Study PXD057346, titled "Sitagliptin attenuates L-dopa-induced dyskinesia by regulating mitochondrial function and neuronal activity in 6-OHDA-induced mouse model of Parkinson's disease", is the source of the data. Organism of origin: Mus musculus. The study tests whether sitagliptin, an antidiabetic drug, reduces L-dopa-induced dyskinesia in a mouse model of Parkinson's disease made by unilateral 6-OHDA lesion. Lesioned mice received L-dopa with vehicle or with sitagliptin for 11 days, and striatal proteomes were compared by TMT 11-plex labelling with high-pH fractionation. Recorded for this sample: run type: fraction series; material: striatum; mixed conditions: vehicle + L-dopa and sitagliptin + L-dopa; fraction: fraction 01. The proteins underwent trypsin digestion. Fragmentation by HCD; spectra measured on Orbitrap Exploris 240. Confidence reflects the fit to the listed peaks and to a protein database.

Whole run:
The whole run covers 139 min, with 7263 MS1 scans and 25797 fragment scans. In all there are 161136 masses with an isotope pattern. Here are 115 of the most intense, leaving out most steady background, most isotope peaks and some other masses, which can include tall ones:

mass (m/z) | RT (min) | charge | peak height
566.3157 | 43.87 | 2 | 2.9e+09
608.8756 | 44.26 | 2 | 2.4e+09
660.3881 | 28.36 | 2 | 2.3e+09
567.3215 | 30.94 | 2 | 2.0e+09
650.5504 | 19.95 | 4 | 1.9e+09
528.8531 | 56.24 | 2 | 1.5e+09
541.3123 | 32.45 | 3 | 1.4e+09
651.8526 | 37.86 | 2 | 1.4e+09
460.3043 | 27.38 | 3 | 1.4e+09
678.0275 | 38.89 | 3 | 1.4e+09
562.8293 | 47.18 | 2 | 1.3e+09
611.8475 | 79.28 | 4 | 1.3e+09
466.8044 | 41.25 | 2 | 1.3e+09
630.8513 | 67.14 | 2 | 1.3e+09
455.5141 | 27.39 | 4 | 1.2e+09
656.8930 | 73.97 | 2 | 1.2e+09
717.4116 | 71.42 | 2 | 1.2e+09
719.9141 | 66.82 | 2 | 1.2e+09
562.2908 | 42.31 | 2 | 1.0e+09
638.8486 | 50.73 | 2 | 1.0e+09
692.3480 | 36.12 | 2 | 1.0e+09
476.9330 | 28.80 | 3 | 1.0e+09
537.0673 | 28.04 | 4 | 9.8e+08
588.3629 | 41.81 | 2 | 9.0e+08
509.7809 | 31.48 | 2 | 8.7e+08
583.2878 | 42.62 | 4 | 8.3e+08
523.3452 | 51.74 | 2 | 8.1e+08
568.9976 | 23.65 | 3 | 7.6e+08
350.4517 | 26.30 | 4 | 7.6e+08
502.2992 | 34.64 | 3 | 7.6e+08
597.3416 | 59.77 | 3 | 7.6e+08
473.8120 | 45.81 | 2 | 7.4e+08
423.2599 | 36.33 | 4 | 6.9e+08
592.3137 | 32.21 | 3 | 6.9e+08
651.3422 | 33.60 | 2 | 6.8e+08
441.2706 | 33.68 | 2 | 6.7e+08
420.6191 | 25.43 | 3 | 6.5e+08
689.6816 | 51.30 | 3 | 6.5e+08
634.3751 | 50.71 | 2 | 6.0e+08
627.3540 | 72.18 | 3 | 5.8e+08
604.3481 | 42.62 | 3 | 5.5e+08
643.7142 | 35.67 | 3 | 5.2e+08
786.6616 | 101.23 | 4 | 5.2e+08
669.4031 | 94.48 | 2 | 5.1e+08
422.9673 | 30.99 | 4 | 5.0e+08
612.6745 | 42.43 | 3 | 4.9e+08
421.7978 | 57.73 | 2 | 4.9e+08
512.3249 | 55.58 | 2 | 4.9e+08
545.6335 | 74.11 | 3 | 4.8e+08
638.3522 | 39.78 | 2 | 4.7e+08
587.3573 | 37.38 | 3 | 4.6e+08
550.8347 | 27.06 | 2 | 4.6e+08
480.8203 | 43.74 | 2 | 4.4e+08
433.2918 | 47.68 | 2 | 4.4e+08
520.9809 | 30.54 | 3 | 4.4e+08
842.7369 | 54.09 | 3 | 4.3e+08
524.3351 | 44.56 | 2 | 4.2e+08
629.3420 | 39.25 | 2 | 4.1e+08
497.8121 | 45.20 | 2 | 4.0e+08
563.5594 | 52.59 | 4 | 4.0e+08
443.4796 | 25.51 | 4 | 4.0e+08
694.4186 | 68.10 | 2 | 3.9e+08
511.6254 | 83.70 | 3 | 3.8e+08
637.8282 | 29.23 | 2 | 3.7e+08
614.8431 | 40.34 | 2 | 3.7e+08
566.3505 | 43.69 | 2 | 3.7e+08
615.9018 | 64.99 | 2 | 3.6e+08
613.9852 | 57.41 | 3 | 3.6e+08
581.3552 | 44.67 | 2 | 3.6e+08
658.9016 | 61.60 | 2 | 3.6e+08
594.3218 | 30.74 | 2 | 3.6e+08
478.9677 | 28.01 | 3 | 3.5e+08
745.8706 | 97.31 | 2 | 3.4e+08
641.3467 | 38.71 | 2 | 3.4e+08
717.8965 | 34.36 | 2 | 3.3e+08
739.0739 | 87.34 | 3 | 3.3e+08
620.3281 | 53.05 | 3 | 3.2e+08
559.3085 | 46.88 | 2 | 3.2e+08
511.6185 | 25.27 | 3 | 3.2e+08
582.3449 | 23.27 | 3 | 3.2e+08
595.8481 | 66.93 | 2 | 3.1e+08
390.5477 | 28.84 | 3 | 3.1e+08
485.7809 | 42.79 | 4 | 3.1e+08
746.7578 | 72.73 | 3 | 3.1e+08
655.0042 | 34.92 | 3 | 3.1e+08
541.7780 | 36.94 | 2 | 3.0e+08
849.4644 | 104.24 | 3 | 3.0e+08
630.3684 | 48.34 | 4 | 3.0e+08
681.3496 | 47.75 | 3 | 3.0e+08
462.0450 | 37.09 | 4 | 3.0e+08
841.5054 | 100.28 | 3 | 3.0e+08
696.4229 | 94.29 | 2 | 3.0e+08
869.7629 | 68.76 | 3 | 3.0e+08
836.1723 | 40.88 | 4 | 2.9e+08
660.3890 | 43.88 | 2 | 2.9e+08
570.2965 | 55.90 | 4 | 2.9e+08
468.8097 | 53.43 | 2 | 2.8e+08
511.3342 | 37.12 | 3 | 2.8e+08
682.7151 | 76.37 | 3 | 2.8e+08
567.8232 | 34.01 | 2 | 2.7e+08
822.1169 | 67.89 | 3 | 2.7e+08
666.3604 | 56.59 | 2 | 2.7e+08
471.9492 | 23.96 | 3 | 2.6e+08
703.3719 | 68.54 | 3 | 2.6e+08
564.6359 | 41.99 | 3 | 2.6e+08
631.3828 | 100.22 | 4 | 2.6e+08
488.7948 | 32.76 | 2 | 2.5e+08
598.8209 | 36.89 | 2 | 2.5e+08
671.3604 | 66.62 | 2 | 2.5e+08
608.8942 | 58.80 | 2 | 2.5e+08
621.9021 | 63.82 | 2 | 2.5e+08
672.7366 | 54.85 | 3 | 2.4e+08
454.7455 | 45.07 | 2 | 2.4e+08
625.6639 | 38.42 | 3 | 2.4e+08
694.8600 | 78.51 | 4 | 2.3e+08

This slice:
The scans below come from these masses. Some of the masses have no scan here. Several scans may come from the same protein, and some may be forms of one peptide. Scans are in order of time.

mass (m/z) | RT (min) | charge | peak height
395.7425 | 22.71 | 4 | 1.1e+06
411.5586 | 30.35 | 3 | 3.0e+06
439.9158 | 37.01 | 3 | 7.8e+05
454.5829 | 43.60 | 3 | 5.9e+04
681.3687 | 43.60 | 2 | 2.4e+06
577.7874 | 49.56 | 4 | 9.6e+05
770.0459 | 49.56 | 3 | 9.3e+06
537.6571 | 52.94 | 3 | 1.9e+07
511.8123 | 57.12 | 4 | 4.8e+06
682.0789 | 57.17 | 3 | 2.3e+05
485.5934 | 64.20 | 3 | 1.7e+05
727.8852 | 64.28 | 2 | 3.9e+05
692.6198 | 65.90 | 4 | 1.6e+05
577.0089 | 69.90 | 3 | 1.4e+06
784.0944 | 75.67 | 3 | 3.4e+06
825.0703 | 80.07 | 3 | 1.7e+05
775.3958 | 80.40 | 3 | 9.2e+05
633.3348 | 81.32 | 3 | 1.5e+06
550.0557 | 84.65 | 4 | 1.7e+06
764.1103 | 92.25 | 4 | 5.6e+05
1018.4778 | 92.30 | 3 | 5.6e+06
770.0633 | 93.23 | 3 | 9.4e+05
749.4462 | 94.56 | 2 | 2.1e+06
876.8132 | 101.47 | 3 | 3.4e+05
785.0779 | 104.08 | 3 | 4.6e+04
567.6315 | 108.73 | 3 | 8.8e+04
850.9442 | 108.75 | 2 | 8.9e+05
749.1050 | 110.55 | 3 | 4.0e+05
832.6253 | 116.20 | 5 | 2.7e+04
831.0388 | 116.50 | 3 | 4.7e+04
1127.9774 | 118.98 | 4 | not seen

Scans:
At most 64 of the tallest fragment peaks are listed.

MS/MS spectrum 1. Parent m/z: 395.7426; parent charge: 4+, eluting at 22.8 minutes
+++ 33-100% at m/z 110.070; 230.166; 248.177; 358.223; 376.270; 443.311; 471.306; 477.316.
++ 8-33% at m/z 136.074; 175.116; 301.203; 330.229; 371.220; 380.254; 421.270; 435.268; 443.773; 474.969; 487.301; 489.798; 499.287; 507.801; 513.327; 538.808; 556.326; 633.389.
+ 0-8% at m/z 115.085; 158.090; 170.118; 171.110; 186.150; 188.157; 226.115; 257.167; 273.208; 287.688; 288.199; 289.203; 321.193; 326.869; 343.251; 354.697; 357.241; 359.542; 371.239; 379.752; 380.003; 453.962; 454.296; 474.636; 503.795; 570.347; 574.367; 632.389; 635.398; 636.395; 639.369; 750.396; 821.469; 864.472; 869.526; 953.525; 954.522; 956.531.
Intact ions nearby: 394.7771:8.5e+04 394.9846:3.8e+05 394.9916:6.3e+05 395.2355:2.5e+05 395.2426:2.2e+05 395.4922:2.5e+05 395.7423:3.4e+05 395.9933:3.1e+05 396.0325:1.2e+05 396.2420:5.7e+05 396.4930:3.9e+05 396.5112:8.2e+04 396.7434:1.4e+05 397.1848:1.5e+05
Best hit: (+229.16)-LIREQHPTK(+229.16) [confident, 99%]
Protein: Microtubule-associated protein 1 light chain 3 beta (Map1lc3b, Q9CQV6)
What each peak is:
imm H: 110.070
tag ion: 230.166
y1: 376.270
y2: 477.316
b5^2: 435.268
y3: 574.367
b6^2: 503.795
y5-H2O: 821.469
b4^2: 371.239
b5: 869.526
y3^2: 287.688
b1: 343.251

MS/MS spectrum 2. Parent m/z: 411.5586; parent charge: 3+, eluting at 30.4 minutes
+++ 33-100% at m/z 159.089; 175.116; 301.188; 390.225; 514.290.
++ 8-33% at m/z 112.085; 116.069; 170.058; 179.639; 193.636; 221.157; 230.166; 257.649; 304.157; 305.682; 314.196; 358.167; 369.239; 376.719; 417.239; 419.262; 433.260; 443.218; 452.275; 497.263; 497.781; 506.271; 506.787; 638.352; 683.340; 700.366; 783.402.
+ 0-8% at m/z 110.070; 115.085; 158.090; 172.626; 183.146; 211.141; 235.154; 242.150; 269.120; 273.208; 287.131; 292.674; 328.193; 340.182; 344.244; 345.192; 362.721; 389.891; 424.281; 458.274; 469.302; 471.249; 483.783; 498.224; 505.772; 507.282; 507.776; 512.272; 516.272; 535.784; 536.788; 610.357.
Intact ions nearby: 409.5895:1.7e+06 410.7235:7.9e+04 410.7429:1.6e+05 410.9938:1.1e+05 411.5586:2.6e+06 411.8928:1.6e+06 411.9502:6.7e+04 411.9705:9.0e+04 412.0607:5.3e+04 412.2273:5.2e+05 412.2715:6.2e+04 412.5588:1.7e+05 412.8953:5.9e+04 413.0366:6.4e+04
Best hit: (+229.16)-RM(+15.99)WPLER [confident, 99%]
Protein: NADH dehydrogenase [ubiquinone] 1 beta subcomplex subunit 6 (Ndufb6, Q3UIU2)
What each peak is:
p-CH4SO^3: 390.225
y4: 514.290
y1: 175.116
imm W: 159.089
y3: 417.239
b1^2: 193.636
y5: 700.366
imm R-NH3: 112.085
y4^2: 257.649
y4-NH3: 497.263
y6-CH4SO: 783.402
y2: 304.157
tag ion: 230.166
y5-NH3: 683.340
y1-NH3: 158.090
y2-NH3: 287.131
b2-NH3: 516.272
b2-CH4SO: 469.302
int(PLE): 340.182

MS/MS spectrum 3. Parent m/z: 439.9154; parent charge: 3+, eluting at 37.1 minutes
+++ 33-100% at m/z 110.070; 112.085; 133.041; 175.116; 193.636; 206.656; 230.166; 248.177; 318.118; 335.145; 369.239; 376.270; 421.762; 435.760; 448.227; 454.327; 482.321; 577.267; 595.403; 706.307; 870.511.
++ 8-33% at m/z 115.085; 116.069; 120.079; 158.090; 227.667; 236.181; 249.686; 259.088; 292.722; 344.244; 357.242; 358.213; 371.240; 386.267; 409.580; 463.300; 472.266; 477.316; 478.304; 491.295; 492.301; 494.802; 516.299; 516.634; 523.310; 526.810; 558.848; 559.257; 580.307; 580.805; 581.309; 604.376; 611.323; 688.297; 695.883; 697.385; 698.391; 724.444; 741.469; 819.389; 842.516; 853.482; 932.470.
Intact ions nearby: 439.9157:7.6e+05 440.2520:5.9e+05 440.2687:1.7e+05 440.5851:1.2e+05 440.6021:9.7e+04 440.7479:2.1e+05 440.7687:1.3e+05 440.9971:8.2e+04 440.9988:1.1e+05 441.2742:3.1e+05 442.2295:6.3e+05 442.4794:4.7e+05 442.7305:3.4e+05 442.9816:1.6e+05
Best hit: (+229.16)-RIIEEIC(+57.02)R [confident, 99%]
Protein: E3 ubiquitin-protein ligase UBR3 (Ubr3, Q5U430)
What each peak is:
b5^2: 435.760
b2-NH3: 482.321
y5: 706.307
y1: 175.116
y4: 577.267
y3: 448.227
tag ion: 230.166
b1^2: 193.636
imm C(cam): 133.041
y2-NH3: 318.118
b3-NH3: 595.403
y2: 335.145
b5: 870.511
imm R-NH3: 112.085
b4^2: 371.240
y5-H2O: 688.297
y6: 819.389
b6^2: 492.301
y7: 932.470
b4-NH3: 724.444
y1-NH3: 158.090
y4-H2O: 559.257
a5: 842.516
b5-NH3: 853.482
b4: 741.469
int(EE): 259.088
b1: 386.267

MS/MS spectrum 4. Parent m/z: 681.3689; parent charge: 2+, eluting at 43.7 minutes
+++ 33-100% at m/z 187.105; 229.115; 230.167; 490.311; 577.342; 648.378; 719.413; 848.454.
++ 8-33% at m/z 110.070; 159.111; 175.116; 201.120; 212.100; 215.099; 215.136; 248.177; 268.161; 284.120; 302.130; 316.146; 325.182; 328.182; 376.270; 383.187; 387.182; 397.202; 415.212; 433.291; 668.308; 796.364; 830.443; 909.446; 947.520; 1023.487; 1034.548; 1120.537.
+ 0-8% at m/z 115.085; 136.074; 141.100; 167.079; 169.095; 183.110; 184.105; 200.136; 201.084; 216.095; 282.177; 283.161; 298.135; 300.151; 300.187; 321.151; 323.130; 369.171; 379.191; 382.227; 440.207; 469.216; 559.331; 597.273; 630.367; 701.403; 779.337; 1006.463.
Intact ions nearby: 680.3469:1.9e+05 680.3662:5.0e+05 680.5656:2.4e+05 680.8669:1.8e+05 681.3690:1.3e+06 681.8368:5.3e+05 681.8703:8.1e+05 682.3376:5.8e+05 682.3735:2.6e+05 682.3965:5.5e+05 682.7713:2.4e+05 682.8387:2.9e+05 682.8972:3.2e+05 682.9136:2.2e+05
Best hit: IDVSVEAASGGK(+229.16) [confident, 99%]
Protein: Dihydrolipoyl dehydrogenase, mitochondrial (Dld, O08749)
What each peak is:
y4: 577.342
y5: 648.378
y6: 719.413
y7: 848.454
y3: 490.311
b2: 229.115
tag ion: 230.167
int(VS): 187.105
b4-H2O: 397.202
y1: 376.270
int(DVS-H2O): 284.120
int(VS-CO): 159.111
y2: 433.291
y9: 1034.548
y7-H2O: 830.443
int(SVE): 316.146
y8: 947.520
a2: 201.120
int(DVS): 302.130
b4: 415.212
b3: 328.182
int(DV): 215.099
int(SVEA): 387.182
int(VEA): 300.151
int(SVE-H2O): 298.135
int(VS-H2O): 169.095
int(EA): 201.084
y5-H2O: 630.367
y6-H2O: 701.403
a3: 300.187
int(ASG): 216.095
y4-H2O: 559.331

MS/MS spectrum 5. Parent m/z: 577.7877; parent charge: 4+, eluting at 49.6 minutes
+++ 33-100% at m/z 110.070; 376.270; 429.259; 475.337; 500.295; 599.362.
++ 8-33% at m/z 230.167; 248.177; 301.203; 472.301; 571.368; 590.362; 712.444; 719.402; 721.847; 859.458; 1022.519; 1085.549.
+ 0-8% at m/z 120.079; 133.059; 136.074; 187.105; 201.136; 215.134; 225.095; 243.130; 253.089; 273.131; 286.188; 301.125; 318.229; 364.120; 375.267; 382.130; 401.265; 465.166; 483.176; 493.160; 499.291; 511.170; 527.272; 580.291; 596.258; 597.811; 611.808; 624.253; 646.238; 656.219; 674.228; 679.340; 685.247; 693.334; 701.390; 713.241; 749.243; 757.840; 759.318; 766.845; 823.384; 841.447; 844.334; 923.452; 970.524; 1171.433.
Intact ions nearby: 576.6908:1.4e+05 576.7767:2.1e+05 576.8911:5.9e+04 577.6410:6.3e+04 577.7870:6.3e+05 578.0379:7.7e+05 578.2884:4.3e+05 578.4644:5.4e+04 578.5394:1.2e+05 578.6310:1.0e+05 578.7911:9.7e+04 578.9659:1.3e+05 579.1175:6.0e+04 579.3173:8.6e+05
Best hit: (+229.16)-AQAVLEEDHYGM(+15.99)EDVK(+229.16) [confident, 99%]
Protein: Lon protease homolog, mitochondrial (Lonp1, Q8CGK3)
What each peak is:
b3: 500.295
y1: 376.270
b2: 429.259
b4: 599.362
imm H: 110.070
y2: 475.337
y6-CH4SO: 859.458
tag ion: 230.167
a3: 472.301
b8: 1085.549
y3: 590.362
y7-CH4SO: 1022.519
b1: 301.203
b5: 712.444
a4: 571.368
y4: 719.402
b11^2: 721.847
b9^2: 611.808
int(LE-CO): 215.134
imm Y: 136.074
int(EDH): 382.130
int(DH): 253.089
int(EDH-H2O): 364.120
a2: 401.265
int(EEDH): 511.170
y6: 923.452
int(HY): 301.125
int(LE): 243.130
int(DH-CO): 225.095
y4-H2O: 701.390
int(HY-CO): 273.131
b7: 970.524
b10^2: 693.334

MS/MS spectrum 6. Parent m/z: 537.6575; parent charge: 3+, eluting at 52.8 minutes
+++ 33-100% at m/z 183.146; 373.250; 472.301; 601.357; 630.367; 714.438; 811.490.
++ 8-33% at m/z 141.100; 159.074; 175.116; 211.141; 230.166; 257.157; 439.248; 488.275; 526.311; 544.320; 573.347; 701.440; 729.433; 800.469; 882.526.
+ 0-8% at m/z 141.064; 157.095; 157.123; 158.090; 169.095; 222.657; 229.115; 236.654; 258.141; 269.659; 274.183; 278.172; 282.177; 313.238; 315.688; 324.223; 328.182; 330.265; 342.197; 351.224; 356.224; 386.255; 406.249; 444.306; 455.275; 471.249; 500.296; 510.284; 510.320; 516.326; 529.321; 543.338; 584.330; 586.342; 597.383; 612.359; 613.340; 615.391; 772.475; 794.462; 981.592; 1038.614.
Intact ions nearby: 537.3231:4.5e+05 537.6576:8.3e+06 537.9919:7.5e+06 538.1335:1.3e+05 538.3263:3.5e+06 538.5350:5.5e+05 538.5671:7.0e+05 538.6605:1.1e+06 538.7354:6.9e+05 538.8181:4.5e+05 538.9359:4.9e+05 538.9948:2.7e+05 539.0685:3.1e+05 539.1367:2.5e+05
Best hit: NK(+229.16)TGVAPIIDVVR [confident, 99%]
Protein: Large ribosomal subunit protein uL15 (Rpl27a, P14115)
What each peak is:
y7: 811.490
y5: 601.357
b2: 472.301
b4: 630.367
int(PI-CO): 183.146
y6: 714.438
y3: 373.250
tag ion: 230.166
y8: 882.526
a5: 701.440
y1: 175.116
int(PI): 211.141
b5: 729.433
y4: 488.275
int(PIID): 439.248
b3: 573.347
b6: 800.469
int(TG): 159.074
int(AP-CO): 141.100
y2-NH3: 257.157
int(AP): 169.095
y7^2: 406.249
b4-NH3: 613.340
a2: 444.306
y9: 981.592
a6: 772.475
y10: 1038.614
b3-H2O^2: 278.172
int(IDV): 328.182
int(TGV): 258.141
y2: 274.183
int(K(+229.16)TG): 516.326
int(GV): 157.095
int(PII): 324.223
int(API): 282.177
y7-NH3: 794.462
y4-NH3: 471.249
y1-NH3: 158.090
int(IID): 342.197
b4-H2O: 612.359
b4^2: 315.688
b2^2: 236.654
int(TG-H2O): 141.064
b2-NH3: 455.275
y3-NH3: 356.224
y5-NH3: 584.330
int(K(+229.16)TGV): 615.391
int(ID): 229.115

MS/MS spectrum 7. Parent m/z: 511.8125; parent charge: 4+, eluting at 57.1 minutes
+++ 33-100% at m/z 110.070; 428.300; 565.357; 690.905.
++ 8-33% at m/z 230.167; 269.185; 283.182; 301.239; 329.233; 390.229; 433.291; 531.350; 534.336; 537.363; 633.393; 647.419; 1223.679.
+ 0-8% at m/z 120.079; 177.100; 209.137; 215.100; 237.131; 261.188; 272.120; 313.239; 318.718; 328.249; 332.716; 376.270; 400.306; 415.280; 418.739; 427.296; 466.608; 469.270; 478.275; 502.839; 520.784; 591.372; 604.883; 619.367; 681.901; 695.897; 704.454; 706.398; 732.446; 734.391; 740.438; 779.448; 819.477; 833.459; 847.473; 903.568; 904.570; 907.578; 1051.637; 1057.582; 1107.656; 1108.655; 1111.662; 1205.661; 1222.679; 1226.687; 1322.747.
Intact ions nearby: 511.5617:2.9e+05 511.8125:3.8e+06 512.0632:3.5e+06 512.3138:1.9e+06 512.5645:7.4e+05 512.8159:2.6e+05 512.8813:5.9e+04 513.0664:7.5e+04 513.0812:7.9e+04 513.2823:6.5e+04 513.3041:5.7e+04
Best hit: (+229.16)-VVHVN(+0.98)GFGK(+229.16)ITGK(+229.16) [confident, 99%]
Protein: Dihydrolipoyl dehydrogenase, mitochondrial (Dld, O08749)
What each peak is:
imm H: 110.070
b2: 428.300
b3: 565.357
y9^2: 690.905
b1: 329.233
y8^2: 633.393
b3^2: 283.182
tag ion: 230.167
y3: 534.336
y6^2: 531.350
y2: 433.291
y4: 647.419
b5^2: 390.229
a3: 537.363
a1: 301.239
a2: 400.306
y7^2: 604.883
y10^2: 740.438
imm F: 120.079
b6^2: 418.739
y1: 376.270
int(GFGK(+229.16)): 619.367
y5^2: 502.839
int(VH-CO): 209.137
y2-H2O: 415.280
y9-H2O^2: 681.901
int(VH): 237.131
b5: 779.448
b9^3: 466.608
int(VN(+0.98)): 215.100
b8^2: 520.784
b4^2: 332.716
int(VN(+0.98)G): 272.120

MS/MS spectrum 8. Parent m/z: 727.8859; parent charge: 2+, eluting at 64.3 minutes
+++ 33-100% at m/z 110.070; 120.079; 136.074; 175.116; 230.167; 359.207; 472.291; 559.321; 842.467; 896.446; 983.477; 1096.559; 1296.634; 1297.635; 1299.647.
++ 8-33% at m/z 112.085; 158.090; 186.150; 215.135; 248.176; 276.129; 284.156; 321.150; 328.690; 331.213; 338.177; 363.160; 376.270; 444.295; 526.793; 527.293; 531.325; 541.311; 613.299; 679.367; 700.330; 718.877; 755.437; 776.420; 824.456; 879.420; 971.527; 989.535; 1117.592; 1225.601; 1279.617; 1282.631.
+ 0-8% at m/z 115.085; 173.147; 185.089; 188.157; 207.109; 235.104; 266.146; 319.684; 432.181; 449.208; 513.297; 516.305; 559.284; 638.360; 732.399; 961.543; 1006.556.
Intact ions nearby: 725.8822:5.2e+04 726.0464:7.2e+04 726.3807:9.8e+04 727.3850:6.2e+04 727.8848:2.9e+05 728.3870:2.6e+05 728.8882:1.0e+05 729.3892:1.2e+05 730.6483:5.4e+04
Best hit: (+229.16)-ELSPVSFQYR [confident, 99%]
Protein: RWD domain-containing protein 4 (Rwdd4, Q9CPR1)
What each peak is:
tag ion: 230.167
b3: 559.321
b1: 359.207
imm F: 120.079
y1: 175.116
y9: 1096.559
y7: 896.446
b6: 842.467
y8: 983.477
imm Y: 136.074
b2: 472.291
a1: 331.213
b5: 755.437
b3-H2O: 541.311
b6-H2O: 824.456
y1-NH3: 158.090
y2-NH3: 321.150
imm R-NH3: 112.085
b7: 989.535
p-H2O^2: 718.877
y5: 700.330
b7-H2O: 971.527
a3: 531.325
y7-NH3: 879.420
b8: 1117.592
int(SPV): 284.156
y4: 613.299
y2: 338.177
a2: 444.295
int(FQ): 276.129
int(SFQ): 363.160
b4-H2O: 638.360
a7: 961.543
int(SPV-H2O): 266.146
int(SP): 185.089
y3-NH3: 449.208
int(SF): 235.104
int(SF-CO): 207.109

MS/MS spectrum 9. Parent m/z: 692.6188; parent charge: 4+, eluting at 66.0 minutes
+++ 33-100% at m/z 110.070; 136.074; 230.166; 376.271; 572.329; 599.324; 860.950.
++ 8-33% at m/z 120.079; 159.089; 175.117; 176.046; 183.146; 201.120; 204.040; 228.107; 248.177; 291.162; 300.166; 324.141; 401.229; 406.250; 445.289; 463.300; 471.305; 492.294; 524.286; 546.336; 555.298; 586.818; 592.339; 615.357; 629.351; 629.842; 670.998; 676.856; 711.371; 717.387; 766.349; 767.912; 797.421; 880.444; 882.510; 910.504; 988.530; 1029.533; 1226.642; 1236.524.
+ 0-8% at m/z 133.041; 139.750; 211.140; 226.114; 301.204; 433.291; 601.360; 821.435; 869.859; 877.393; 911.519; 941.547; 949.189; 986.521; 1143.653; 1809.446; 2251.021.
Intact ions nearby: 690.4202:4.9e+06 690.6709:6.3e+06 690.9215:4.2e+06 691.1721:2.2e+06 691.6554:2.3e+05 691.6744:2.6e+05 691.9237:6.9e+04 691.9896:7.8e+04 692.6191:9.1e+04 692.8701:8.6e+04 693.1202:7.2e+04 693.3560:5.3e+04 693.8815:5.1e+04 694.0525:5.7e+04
Best hit: (+229.16)-GNPTPTLHWLYN(+0.98)GQPLRESK(+229.16) [confident, 98%]
Protein: NT-3 growth factor receptor (Ntrk3, Q6VNS1)
What each peak is:
imm H: 110.070
y8^2: 572.329
tag ion: 230.166
y1: 376.271
y12^2: 860.950
imm Y: 136.074
b4: 599.324
y9^2: 629.842
b7: 910.504
y11^2: 767.912
y10^2: 711.371
b6: 797.421
b2: 401.229
y2: 463.300
a7: 882.510
y2-H2O: 445.289
y3: 592.339
imm W: 159.089
int(PL-CO): 183.146
int(WL): 300.166
b8^2: 524.286
int(HW): 324.141
y6-NH3: 941.547
int(PL): 211.140
y8: 1143.653
int(QP): 226.114

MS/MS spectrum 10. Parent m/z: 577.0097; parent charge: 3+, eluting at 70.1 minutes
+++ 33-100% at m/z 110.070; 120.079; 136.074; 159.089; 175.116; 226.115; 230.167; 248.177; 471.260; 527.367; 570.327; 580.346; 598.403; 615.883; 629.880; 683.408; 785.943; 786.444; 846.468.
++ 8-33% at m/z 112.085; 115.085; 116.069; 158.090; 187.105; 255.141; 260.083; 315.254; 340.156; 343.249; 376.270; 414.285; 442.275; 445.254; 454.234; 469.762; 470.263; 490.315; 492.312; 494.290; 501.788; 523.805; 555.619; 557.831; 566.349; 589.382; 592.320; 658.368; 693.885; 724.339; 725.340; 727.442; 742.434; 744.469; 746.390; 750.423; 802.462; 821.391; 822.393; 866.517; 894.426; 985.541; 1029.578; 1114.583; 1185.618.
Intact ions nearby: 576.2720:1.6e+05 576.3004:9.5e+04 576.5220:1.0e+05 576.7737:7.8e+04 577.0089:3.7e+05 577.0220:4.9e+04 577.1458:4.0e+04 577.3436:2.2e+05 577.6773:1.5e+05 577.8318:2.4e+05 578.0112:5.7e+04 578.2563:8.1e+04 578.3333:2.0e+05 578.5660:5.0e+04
Best hit: (+229.16)-LAIAERYLVPQAR [confident, 99%]
Protein: Lon protease homolog, mitochondrial (Lonp1, Q8CGK3)
What each peak is:
y1: 175.116
y4: 471.260
tag ion: 230.167
imm Y: 136.074
b9^2: 629.880
b8^2: 580.346
y7: 846.468
b3: 527.367
y6: 683.408
y5: 570.327
int(PQ): 226.115
b4: 598.403
b2: 414.285
b6-NH3: 866.517
y4-NH3: 454.234
b6^2: 442.275
y12^2: 693.885
y8^2: 501.788
b7-NH3: 1029.578
b5: 727.442
b1: 343.249
int(IAER): 470.263
y1-NH3: 158.090
imm R-NH3: 112.085
b11^2: 742.434
y10-NH3: 1185.618
b7^2: 523.805
y8-NH3: 985.541
a1: 315.254
y9-NH3: 1114.583
y11^2: 658.368

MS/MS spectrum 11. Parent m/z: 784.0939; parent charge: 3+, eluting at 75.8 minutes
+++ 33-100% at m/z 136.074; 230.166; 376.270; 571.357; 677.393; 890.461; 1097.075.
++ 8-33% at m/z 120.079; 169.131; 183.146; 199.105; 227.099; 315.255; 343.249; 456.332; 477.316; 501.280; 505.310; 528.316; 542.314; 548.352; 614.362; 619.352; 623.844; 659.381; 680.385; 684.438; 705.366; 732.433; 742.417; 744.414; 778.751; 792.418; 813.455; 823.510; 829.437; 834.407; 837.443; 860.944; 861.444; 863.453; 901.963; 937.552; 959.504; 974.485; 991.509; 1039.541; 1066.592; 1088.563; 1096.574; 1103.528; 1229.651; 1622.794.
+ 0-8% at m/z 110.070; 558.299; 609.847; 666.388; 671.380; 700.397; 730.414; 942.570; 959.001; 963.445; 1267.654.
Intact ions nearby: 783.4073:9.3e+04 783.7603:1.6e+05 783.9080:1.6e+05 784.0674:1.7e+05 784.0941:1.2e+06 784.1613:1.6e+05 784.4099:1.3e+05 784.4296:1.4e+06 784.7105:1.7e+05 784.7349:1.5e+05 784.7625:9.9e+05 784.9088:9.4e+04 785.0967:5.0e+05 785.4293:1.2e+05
Best hit: (+229.16)-LIDLRNEYLQADEATK(+229.16) [confident, 99%]
Protein: E3 ubiquitin-protein ligase RNF14 (Rnf14, Q9JI90)
What each peak is:
b3: 571.357
tag ion: 230.166
y13^2: 890.461
y1: 376.270
y4: 677.393
imm Y: 136.074
y3: 548.352
b12^2: 837.443
y6: 863.453
y2: 477.316
y5: 792.418
b1: 343.249
b7-NH3: 1066.592
y7: 991.509
b10^2: 744.414
a1: 315.255
b7^2: 542.314
b5-NH3: 823.510
b13^2: 901.963
b2: 456.332
b8-NH3: 1229.651
b4: 684.438
b6-NH3: 937.552
y7-NH3: 974.485
b8^2: 623.844
b9^2: 680.385
y4-H2O: 659.381
b9-H2O^2: 671.380
y9: 1267.654

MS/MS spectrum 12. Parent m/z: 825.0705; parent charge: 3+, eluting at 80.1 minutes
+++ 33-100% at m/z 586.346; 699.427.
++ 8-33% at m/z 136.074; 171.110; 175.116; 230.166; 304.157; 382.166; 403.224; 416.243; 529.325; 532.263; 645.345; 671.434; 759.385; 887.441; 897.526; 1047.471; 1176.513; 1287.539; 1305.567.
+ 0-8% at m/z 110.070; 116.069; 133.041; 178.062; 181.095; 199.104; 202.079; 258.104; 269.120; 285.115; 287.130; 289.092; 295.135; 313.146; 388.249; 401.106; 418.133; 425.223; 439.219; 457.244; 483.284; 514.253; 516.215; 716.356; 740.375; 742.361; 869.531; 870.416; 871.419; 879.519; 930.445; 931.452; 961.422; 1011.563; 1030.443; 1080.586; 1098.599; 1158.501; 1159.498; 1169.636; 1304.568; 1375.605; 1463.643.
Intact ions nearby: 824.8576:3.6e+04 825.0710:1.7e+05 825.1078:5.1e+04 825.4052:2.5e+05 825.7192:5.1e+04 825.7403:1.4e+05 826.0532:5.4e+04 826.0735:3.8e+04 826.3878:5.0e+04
Best hit: (+229.16)-WIGLPTNSAQEC(+57.02)QNLEVER [confident, 99%]
Protein: Transcription factor Dp-1 (Tfdp1, Q08639)
What each peak is:
b4: 699.427
b3: 586.346
a4: 671.434
y1: 175.116
y8: 1047.471
b1: 416.243
y9: 1176.513
b2: 529.325
y4: 532.263
y3: 403.224
y6: 759.385
tag ion: 230.166
y5: 645.345
y7: 887.441
y2: 304.157
y10-NH3: 1287.539
int(IG): 171.110
y10 M+1: 1305.567
b6: 897.526
int(PT-H2O): 181.095
y10: 1304.568
int(PTN): 313.146
y9-H2O M+1: 1159.498
int(PT): 199.104
b7: 1011.563
int(PTN-H2O): 295.135
int(C(+57.02)Q): 289.092
y11: 1375.605
b8: 1098.599
b8-H2O: 1080.586
y9-H2O: 1158.501
imm C(cam): 133.041
b9: 1169.636
a1: 388.249
int(QE): 258.104
b6-H2O: 879.519
y4-H2O: 514.253
y6-NH3: 742.361
int(NS): 202.079
y2-NH3: 287.130
y8-NH3: 1030.443
y7-NH3: 870.416
int(QEC(+57.02)): 418.133
a6: 869.531
int(C(+57.02)QNL): 516.215

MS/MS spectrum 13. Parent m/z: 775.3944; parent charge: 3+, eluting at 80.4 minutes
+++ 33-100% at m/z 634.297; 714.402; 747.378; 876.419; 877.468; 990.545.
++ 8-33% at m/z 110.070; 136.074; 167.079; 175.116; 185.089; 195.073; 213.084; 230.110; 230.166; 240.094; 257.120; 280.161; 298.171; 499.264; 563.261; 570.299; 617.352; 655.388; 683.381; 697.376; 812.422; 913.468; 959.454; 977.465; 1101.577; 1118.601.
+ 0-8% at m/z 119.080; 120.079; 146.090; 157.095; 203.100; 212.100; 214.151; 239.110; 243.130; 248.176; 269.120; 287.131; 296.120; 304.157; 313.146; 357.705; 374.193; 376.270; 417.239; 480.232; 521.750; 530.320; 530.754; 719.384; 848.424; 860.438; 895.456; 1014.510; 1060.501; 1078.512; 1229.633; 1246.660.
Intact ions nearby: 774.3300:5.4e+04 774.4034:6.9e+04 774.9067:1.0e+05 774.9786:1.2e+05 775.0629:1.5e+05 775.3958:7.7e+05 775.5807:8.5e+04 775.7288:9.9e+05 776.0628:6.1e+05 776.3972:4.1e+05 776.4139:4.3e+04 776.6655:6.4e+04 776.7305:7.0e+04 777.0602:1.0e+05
Best hit: (+229.16)-M(+15.99)GEAIETTQQLYPSLLER [confident, 99%]
Protein: Ran-binding protein 9 (Ranbp9, P69566)
What each peak is:
y6: 714.402
b4: 634.297
b5: 747.378
y7: 877.468
b6: 876.419
y8: 990.545
b6-CH4SO: 812.422
y1: 175.116
b5-CH4SO: 683.381
b4-CH4SO: 570.299
b3: 563.261
y9: 1118.601
int(PS): 185.089
imm Y: 136.074
b7: 977.465
tag ion: 230.166
b3-CH4SO: 499.264
y5: 617.352
int(TQ): 230.110
int(PSL): 298.171
int(PS-H2O): 167.079
b7-H2O: 959.454
b7-CH4SO: 913.468
int(QQ): 257.120
y9-NH3: 1101.577
int(PSL-H2O): 280.161
y6-NH3: 697.376
a5: 719.384
y10: 1246.660
y10-NH3: 1229.633
b8-H2O: 1060.501
b8: 1078.512
int(IE): 243.130
a6: 848.424
int(TT): 203.100
y7-NH3: 860.438
y3: 417.239
y4: 530.320
y6^2: 357.705
b8-CH4SO: 1014.510
int(TQ-H2O): 212.100
int(PS-CO): 157.095
y2: 304.157
y2-NH3: 287.131

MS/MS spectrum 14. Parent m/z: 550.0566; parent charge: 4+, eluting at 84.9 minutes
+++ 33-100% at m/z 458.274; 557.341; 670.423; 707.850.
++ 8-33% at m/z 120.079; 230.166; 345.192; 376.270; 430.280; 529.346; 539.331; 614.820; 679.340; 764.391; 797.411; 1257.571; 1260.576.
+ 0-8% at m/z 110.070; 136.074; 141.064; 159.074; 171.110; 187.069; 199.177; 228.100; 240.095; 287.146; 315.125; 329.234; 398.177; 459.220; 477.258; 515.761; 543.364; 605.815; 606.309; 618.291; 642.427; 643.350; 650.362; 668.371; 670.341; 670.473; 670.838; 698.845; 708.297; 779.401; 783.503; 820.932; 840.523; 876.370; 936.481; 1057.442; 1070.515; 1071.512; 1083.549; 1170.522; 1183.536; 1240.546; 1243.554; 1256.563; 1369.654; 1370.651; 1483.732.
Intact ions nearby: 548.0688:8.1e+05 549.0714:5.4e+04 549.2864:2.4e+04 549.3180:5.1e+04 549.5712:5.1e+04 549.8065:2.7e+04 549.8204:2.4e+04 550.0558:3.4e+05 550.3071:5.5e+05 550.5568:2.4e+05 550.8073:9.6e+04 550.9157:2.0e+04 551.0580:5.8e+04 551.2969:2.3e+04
Best hit: (+229.16)-DLVLLGEQFREEYK(+229.16) [confident, 99%]
Protein: Guanylate cyclase soluble subunit beta-1 (Gucy1b1, O54865)
What each peak is:
b3: 557.341
y9^2: 707.850
b2: 458.274
b4: 670.423
b1: 345.192
y10^2: 764.391
y7^2: 614.820
imm F: 120.079
a2: 430.280
a3: 529.346
y1: 376.270
y2: 539.331
tag ion: 230.166
y4: 797.411
y8^2: 679.340
y3: 668.371
a4: 642.427
y7-NH3^2: 606.309
y11^2: 820.932
y6-NH3: 1083.549
y5-NH3: 936.481
imm Y: 136.074
int(GE): 187.069
int(GEQ): 315.125
y9-H2O^2: 698.845
y7-H2O^2: 605.815
int(GE-CO): 159.074
y5^2: 477.258
int(LG): 171.110
y4-H2O: 779.401
y3-H2O: 650.362
y8-H2O^2 M+1: 670.838
y8-H2O^2: 670.341
b5: 783.503
b6: 840.523

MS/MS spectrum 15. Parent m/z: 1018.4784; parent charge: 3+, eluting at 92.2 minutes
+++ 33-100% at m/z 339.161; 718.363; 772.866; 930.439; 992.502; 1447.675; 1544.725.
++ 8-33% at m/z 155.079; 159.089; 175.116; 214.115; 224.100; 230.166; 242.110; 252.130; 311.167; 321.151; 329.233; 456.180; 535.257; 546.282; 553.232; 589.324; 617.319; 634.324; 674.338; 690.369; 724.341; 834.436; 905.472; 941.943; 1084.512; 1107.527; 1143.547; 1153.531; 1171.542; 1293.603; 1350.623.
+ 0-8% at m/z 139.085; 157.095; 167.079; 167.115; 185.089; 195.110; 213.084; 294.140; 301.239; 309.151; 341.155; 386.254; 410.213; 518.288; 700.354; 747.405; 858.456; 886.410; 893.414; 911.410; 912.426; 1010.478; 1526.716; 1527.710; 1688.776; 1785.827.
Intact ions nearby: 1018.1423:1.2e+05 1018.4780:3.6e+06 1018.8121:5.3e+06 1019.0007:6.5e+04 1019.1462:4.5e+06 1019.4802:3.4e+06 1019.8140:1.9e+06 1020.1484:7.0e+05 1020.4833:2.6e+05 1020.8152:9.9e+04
Best hit: (+229.16)-VGC(+57.02)ATPDPGSPPGSPPGWDSASLVSC(+57.02)LR [confident, 99%]
Protein: Neuroligin 4-like (Nlgn4l, B0F2B4)
What each peak is:
b7: 930.439
b5: 718.363
y14^2: 772.866
y9: 992.502
y14: 1544.725
int(PGSP): 339.161
y13: 1447.675
b4: 617.319
b10: 1171.542
y10: 1107.527
b10-H2O: 1153.531
y12: 1350.623
a5: 690.369
a10: 1143.547
int(PGS): 242.110
y18^2: 941.943
b3: 546.282
y4: 535.257
y7: 834.436
int(PPG): 252.130
int(PGS-H2O): 224.100
int(PG): 155.079
b9: 1084.512
y13^2: 724.341
a4: 589.324
int(PPGWD): 553.232
y8: 905.472
y5: 634.324
y1: 175.116
b1: 329.233
tag ion: 230.166
imm W: 159.089
y11: 1293.603
int(PGWD): 456.180
y17: 1785.827
b5-H2O: 700.354
y6: 747.405
int(PP): 195.110
int(PD): 213.084
y14-NH3: 1527.710
a3: 518.288
int(SP): 185.089
y14-H2O: 1526.716
y16: 1688.776
a1: 301.239
b7-H2O: 912.426
int(SP-CO): 157.095
b2: 386.254
int(PP-CO): 167.115
y5-NH3^2: 309.151
int(SP-H2O): 167.079
y17^2: 893.414
int(PGW): 341.155

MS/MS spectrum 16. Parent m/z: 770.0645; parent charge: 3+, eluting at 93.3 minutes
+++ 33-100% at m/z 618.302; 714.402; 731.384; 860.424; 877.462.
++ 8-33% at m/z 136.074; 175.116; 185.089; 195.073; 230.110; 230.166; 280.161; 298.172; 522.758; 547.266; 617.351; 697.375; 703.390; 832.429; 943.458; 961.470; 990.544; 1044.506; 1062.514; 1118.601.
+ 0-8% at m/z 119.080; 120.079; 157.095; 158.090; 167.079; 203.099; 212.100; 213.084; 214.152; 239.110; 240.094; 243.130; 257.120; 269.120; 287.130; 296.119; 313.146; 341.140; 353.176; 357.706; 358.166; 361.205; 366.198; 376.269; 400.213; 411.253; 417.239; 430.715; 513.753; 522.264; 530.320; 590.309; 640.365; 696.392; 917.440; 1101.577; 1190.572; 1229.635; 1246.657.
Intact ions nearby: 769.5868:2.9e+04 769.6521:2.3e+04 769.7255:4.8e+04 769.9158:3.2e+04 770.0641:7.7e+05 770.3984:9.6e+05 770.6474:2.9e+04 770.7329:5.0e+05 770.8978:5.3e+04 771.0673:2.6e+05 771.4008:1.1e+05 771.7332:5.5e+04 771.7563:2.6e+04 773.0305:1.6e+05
Relative to scan 13, the neutral mass is about 15.99 Da lighter. Recurring here: that scan's y4, y5, y6, y6^2, y7, y8, y9 and y10. Moved by the same mass: that scan's b3 to 547.266, b4 to 618.302, b5 to 731.384, b6 to 860.424, b7 to 961.470.
Best hit: (+229.16)-MGEAIETTQQLYPSLLER [confident, 99%]
Protein: Ran-binding protein 9 (Ranbp9, P69566)
What each peak is:
b4: 618.302
y6: 714.402
b5: 731.384
b6: 860.424
y7: 877.462
b3: 547.266
y8: 990.544
y1: 175.116
b7: 961.470
int(PS): 185.089
y9: 1118.601
imm Y: 136.074
y5: 617.351
tag ion: 230.166
a5: 703.390
b7-H2O: 943.458
int(TQ): 230.110
y6-NH3: 697.375
b8-H2O: 1044.506
b8: 1062.514
int(PSL): 298.172
a6: 832.429
int(PSL-H2O): 280.161
a4: 590.309
int(QQ): 257.120
y9-NH3: 1101.577
int(PS-H2O): 167.079
b9: 1190.572
y10: 1246.657
y3: 417.239
int(IE): 243.130
int(PS-CO): 157.095
y10-NH3: 1229.635
y4: 530.320
y6^2: 357.706
int(TT): 203.099
y6-H2O: 696.392
int(PSLL): 411.253
b1: 361.205
int(TQQ): 358.166
int(TQ-H2O): 212.100
y2-NH3: 287.130
y3-NH3: 400.213
y1-NH3: 158.090

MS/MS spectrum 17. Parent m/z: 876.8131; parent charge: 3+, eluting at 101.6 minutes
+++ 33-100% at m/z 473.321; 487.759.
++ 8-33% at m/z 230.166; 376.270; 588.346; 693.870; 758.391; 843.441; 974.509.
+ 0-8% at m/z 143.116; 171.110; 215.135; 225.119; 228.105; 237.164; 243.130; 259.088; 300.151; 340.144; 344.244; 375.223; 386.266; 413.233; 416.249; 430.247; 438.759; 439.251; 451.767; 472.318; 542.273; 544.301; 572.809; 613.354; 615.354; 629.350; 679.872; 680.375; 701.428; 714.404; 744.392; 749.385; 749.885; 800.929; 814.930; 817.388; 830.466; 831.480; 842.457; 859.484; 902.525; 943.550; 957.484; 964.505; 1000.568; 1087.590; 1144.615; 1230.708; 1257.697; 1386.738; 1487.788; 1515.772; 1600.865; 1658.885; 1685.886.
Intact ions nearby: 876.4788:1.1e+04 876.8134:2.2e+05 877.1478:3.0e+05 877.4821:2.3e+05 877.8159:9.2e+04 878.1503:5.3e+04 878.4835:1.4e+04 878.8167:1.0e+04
Best hit: (+229.16)-RPFTQN(+0.98)LGLEELGIELDPK(+229.16) [confident, 99%]
Protein: Dihydrolipoyl dehydrogenase, mitochondrial (Dld, O08749)
What each peak is:
y2: 473.321
b6^2: 487.759
b11^2: 758.391
b6: 974.509
b10^2: 693.870
b13^2: 843.441
y3: 588.346
tag ion: 230.166
y1: 376.270
b8^2: 572.809
y5: 830.466
y7: 1000.568
b1: 386.266
b9^2: 629.350
y4: 701.428
int(LG): 171.110
b12^2: 814.930
int(LG-CO): 143.116
b5: 859.484
b8: 1144.615
int(LE-CO): 215.135
b11: 1515.772
b3-NH3: 613.354
b6-NH3: 957.484
y2^2: 237.164
int(GLE): 300.151
b13: 1685.886
b7^2: 544.301
b10: 1386.738
b4-NH3: 714.404
b7: 1087.590
int(LE-H2O): 225.119
a11: 1487.788
int(LE): 243.130
int(EE): 259.088
b5^2: 430.247
b11-NH3^2: 749.885
b9: 1257.697
int(LGLE): 413.233
b5-NH3: 842.457
b15^2: 964.505
b11-H2O^2: 749.385
y6: 943.550

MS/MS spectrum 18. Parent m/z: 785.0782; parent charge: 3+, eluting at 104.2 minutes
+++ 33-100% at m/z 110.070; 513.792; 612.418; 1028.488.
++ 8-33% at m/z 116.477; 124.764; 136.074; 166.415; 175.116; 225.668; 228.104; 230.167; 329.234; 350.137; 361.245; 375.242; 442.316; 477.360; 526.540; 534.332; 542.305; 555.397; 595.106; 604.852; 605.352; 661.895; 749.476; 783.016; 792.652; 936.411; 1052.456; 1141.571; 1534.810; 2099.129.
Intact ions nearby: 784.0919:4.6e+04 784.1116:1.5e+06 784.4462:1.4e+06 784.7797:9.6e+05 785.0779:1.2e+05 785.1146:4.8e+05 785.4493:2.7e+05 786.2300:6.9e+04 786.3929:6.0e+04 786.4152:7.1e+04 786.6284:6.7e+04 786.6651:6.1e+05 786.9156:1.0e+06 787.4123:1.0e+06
Best hit: (+229.16)-VILGHYNWLSYEDVFIR [confident, 99%]
Protein: Fatty acid CoA ligase Acsl3 (Acsl3, Q9CZW4)
What each peak is:
b4: 612.418
imm H: 110.070
b7^2: 513.792
y8: 1028.488
y4: 534.332
b5^2: 375.242
imm Y: 136.074
b5: 749.476
y9: 1141.571
b3: 555.397
b2: 442.316
b1: 329.234
tag ion: 230.167
y1: 175.116

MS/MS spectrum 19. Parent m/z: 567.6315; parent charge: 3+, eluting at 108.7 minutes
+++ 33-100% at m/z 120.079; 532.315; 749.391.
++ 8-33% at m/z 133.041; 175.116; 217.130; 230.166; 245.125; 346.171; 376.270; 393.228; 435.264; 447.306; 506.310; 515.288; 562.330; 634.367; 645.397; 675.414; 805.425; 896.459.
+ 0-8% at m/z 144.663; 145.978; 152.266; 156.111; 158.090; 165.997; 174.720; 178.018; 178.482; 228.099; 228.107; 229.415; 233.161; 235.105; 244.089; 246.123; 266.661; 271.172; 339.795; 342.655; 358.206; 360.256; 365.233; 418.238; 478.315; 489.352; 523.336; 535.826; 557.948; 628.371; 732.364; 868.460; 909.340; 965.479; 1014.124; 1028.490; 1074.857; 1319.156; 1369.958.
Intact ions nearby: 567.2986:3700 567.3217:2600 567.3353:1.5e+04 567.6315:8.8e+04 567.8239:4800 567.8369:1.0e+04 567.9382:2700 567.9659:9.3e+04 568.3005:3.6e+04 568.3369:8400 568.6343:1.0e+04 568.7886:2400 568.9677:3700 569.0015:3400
Best hit: (+229.16)-YIQDFC(+57.02)LPFLR [confident, 99%]
Protein: E3 ubiquitin-protein ligase UBR3 (Ubr3, Q5U430)
What each peak is:
imm F: 120.079
b4: 749.391
y4: 532.315
b2: 506.310
b1: 393.228
b3: 634.367
y6: 805.425
y1: 175.116
y4-NH3: 515.288
int(PF): 245.125
tag ion: 230.166
imm C(cam): 133.041
y5: 645.397
int(PF-CO): 217.130
y3: 435.264
b5: 896.459
y2-NH3: 271.172
a2: 478.315
a1: 365.233
b4-NH3: 732.364
a5: 868.460
y4^2: 266.661
y5-NH3: 628.371
int(LPF): 358.206
int(QD): 244.089
y3-NH3: 418.238
y1-NH3: 158.090

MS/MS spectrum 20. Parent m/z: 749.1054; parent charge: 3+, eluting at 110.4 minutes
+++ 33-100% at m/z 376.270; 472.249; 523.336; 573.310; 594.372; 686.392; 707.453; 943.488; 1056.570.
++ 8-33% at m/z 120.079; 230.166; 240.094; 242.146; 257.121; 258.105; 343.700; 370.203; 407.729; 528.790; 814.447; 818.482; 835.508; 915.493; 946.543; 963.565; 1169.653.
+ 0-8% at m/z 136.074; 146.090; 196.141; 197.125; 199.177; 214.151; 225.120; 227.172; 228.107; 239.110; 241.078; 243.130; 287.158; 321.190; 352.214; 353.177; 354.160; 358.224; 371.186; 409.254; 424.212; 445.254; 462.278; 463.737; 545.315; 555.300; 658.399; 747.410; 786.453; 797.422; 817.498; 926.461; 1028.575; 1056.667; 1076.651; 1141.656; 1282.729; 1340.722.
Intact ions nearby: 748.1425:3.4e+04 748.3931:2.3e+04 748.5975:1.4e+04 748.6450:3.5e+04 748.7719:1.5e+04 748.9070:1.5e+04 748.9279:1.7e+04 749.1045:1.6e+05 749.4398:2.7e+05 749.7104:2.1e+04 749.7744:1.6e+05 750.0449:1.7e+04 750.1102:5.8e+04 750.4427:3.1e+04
Best hit: (+229.16)-QSQLQELILQQIAFK(+229.16) [confident, 99%]
Protein: Transcription factor Dp-1 (Tfdp1, Q08639)
What each peak is:
b6: 943.488
y3: 594.372
b7: 1056.570
b3: 573.310
y2: 523.336
b4: 686.392
y4: 707.453
y1: 376.270
b5: 814.447
b8: 1169.653
tag ion: 230.166
int(QL): 242.146
y5: 835.508
int(QE): 258.105
y6: 963.565
int(QE-H2O): 240.094
int(QLQ): 370.203
y5-NH3: 818.482
imm F: 120.079
a6: 915.493
y6-NH3: 946.543
int(QQ): 257.121
int(LQE-H2O): 353.177
a4: 658.399
a7: 1028.575
int(QL-CO): 214.151
y7: 1076.651
b1: 358.224
b9: 1282.729
int(LQE): 371.186
int(LI): 227.172
b2: 445.254
int(LI-CO): 199.177
a5: 786.453
a3: 545.315
b6-NH3: 926.461
a8: 1141.656
b3-H2O: 555.300
int(EL): 243.130
int(EL-H2O): 225.120
b5-NH3: 797.422

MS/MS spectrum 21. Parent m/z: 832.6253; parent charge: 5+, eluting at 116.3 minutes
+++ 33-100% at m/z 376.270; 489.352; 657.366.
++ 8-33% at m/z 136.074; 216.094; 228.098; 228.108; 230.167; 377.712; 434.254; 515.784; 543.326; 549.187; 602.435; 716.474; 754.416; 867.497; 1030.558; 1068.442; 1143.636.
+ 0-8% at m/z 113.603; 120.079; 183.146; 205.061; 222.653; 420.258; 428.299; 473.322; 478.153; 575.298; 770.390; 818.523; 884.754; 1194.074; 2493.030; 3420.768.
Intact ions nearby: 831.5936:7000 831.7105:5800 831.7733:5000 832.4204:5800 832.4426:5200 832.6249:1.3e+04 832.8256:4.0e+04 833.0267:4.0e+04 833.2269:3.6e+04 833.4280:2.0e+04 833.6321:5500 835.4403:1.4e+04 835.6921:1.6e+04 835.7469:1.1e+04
Best hit: (+229.16)-VVDNPIYLSDM(+15.99)GAALTGAESHELQDVLEETNILK(+229.16) [fairly confident, 90%]
Protein: Lon protease homolog, mitochondrial (Lonp1, Q8CGK3)
What each peak is:
b4: 657.366
y2: 489.352
y1: 376.270
b6: 867.497
imm Y: 136.074
y3: 602.435
b7: 1030.558
b3: 543.326
y4: 716.474
tag ion: 230.167
int(TN): 216.094
b5: 754.416
b8: 1143.636
b2: 428.299
int(M(+15.99)G): 205.061
b21^2: 1194.074

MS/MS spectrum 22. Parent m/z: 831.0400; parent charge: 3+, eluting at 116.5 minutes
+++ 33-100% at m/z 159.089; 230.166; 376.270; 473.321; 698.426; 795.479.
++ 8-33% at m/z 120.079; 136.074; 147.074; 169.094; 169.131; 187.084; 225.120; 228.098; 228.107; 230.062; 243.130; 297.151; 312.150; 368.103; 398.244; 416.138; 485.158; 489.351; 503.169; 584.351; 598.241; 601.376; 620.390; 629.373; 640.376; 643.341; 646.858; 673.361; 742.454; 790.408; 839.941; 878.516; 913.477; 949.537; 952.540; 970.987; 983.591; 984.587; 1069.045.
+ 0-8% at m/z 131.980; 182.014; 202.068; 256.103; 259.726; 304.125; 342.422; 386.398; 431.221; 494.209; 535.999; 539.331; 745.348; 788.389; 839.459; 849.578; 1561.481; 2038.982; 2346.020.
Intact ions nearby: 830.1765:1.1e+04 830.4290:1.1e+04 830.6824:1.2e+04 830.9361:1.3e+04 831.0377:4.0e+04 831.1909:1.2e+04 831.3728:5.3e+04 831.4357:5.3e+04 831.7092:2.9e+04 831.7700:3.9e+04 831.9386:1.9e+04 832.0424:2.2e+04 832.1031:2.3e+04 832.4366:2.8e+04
Best hit: none found

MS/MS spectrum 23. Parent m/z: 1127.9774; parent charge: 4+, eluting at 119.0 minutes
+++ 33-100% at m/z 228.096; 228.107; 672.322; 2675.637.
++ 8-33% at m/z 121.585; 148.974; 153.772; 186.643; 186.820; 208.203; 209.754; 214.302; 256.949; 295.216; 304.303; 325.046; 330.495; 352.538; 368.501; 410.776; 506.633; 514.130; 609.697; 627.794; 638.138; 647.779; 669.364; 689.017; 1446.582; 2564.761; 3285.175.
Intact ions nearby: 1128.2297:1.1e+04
Best hit: unidentified

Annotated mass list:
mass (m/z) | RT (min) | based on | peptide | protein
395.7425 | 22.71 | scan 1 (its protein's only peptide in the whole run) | (+229.16)-LIREQHPTK(+229.16) | Map1lc3b (rests on one peptide)
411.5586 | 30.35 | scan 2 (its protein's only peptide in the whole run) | (+229.16)-RM(+15.99)WPLER | Ndufb6 (rests on one peptide)
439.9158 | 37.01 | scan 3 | (+229.16)-RIIEEIC(+57.02)R | Ubr3
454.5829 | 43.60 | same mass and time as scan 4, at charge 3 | IDVSVEAASGGK(+229.16) | Dld
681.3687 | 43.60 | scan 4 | IDVSVEAASGGK(+229.16) | Dld
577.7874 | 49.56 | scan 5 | (+229.16)-AQAVLEEDHYGM(+15.99)EDVK(+229.16) | Lonp1
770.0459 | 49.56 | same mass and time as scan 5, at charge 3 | (+229.16)-AQAVLEEDHYGM(+15.99)EDVK(+229.16) | Lonp1
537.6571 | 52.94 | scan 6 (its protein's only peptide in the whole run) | NK(+229.16)TGVAPIIDVVR | Rpl27a (rests on one peptide)
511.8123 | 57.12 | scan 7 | (+229.16)-VVHVN(+0.98)GFGK(+229.16)ITGK(+229.16) | Dld
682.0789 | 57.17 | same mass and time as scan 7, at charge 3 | (+229.16)-VVHVN(+0.98)GFGK(+229.16)ITGK(+229.16) | Dld
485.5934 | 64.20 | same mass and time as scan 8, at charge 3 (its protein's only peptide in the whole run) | (+229.16)-ELSPVSFQYR | Rwdd4 (rests on one peptide)
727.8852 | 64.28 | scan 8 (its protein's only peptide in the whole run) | (+229.16)-ELSPVSFQYR | Rwdd4 (rests on one peptide)
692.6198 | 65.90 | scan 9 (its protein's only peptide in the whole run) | (+229.16)-GNPTPTLHWLYN(+0.98)GQPLRESK(+229.16) | Ntrk3 (rests on one peptide)
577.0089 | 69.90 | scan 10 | (+229.16)-LAIAERYLVPQAR | Lonp1
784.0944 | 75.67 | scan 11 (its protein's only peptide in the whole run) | (+229.16)-LIDLRNEYLQADEATK(+229.16) | Rnf14 (rests on one peptide)
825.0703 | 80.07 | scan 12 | (+229.16)-WIGLPTNSAQEC(+57.02)QNLEVER | Tfdp1
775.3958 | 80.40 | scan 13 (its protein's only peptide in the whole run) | (+229.16)-M(+15.99)GEAIETTQQLYPSLLER | Ranbp9 (rests on one peptide)
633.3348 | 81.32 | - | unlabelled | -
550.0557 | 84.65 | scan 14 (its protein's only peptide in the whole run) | (+229.16)-DLVLLGEQFREEYK(+229.16) | Gucy1b1 (rests on one peptide)
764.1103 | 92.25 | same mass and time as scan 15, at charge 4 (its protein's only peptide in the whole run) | (+229.16)-VGC(+57.02)ATPDPGSPPGSPPGWDSASLVSC(+57.02)LR | Nlgn4l (rests on one peptide)
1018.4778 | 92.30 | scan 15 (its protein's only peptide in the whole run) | (+229.16)-VGC(+57.02)ATPDPGSPPGSPPGWDSASLVSC(+57.02)LR | Nlgn4l (rests on one peptide)
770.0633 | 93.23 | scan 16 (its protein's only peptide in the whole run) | (+229.16)-MGEAIETTQQLYPSLLER | Ranbp9 (rests on one peptide)
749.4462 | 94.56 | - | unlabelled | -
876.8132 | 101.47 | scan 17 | (+229.16)-RPFTQN(+0.98)LGLEELGIELDPK(+229.16) | Dld
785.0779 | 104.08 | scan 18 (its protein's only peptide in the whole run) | (+229.16)-VILGHYNWLSYEDVFIR | Acsl3 (rests on one peptide)
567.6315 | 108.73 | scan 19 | (+229.16)-YIQDFC(+57.02)LPFLR | Ubr3
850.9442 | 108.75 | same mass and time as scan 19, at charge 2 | (+229.16)-YIQDFC(+57.02)LPFLR | Ubr3
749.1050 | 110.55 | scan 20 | (+229.16)-QSQLQELILQQIAFK(+229.16) | Tfdp1
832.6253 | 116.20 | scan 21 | (+229.16)-VVDNPIYLSDM(+15.99)GAALTGAESHELQDVLEETNILK(+229.16) | Lonp1
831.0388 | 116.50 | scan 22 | unlabelled | -
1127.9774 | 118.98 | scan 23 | unlabelled | -

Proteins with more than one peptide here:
- Scans 3 and 19: 2 peptides of E3 ubiquitin-protein ligase UBR3 (Ubr3, Q5U430). These scans cover residues 1151-1158 and 1646-1656 of its 1889 residues.
- Scans 4, 7 and 17: 3 peptides of Dihydrolipoyl dehydrogenase, mitochondrial (Dld, O08749). These scans cover residues 147-159, 289-300 and 316-334 of its 509 residues.
- Scans 5, 10 and 21: 3 peptides of Lon protease homolog, mitochondrial (Lonp1, Q8CGK3). These scans cover residues 313-346, 472-487 and 656-668 of its 949 residues.
- Scans 12 and 20: 2 peptides of Transcription factor Dp-1 (Tfdp1, Q08639). These scans cover residues 191-209 and 220-234 of its 410 residues.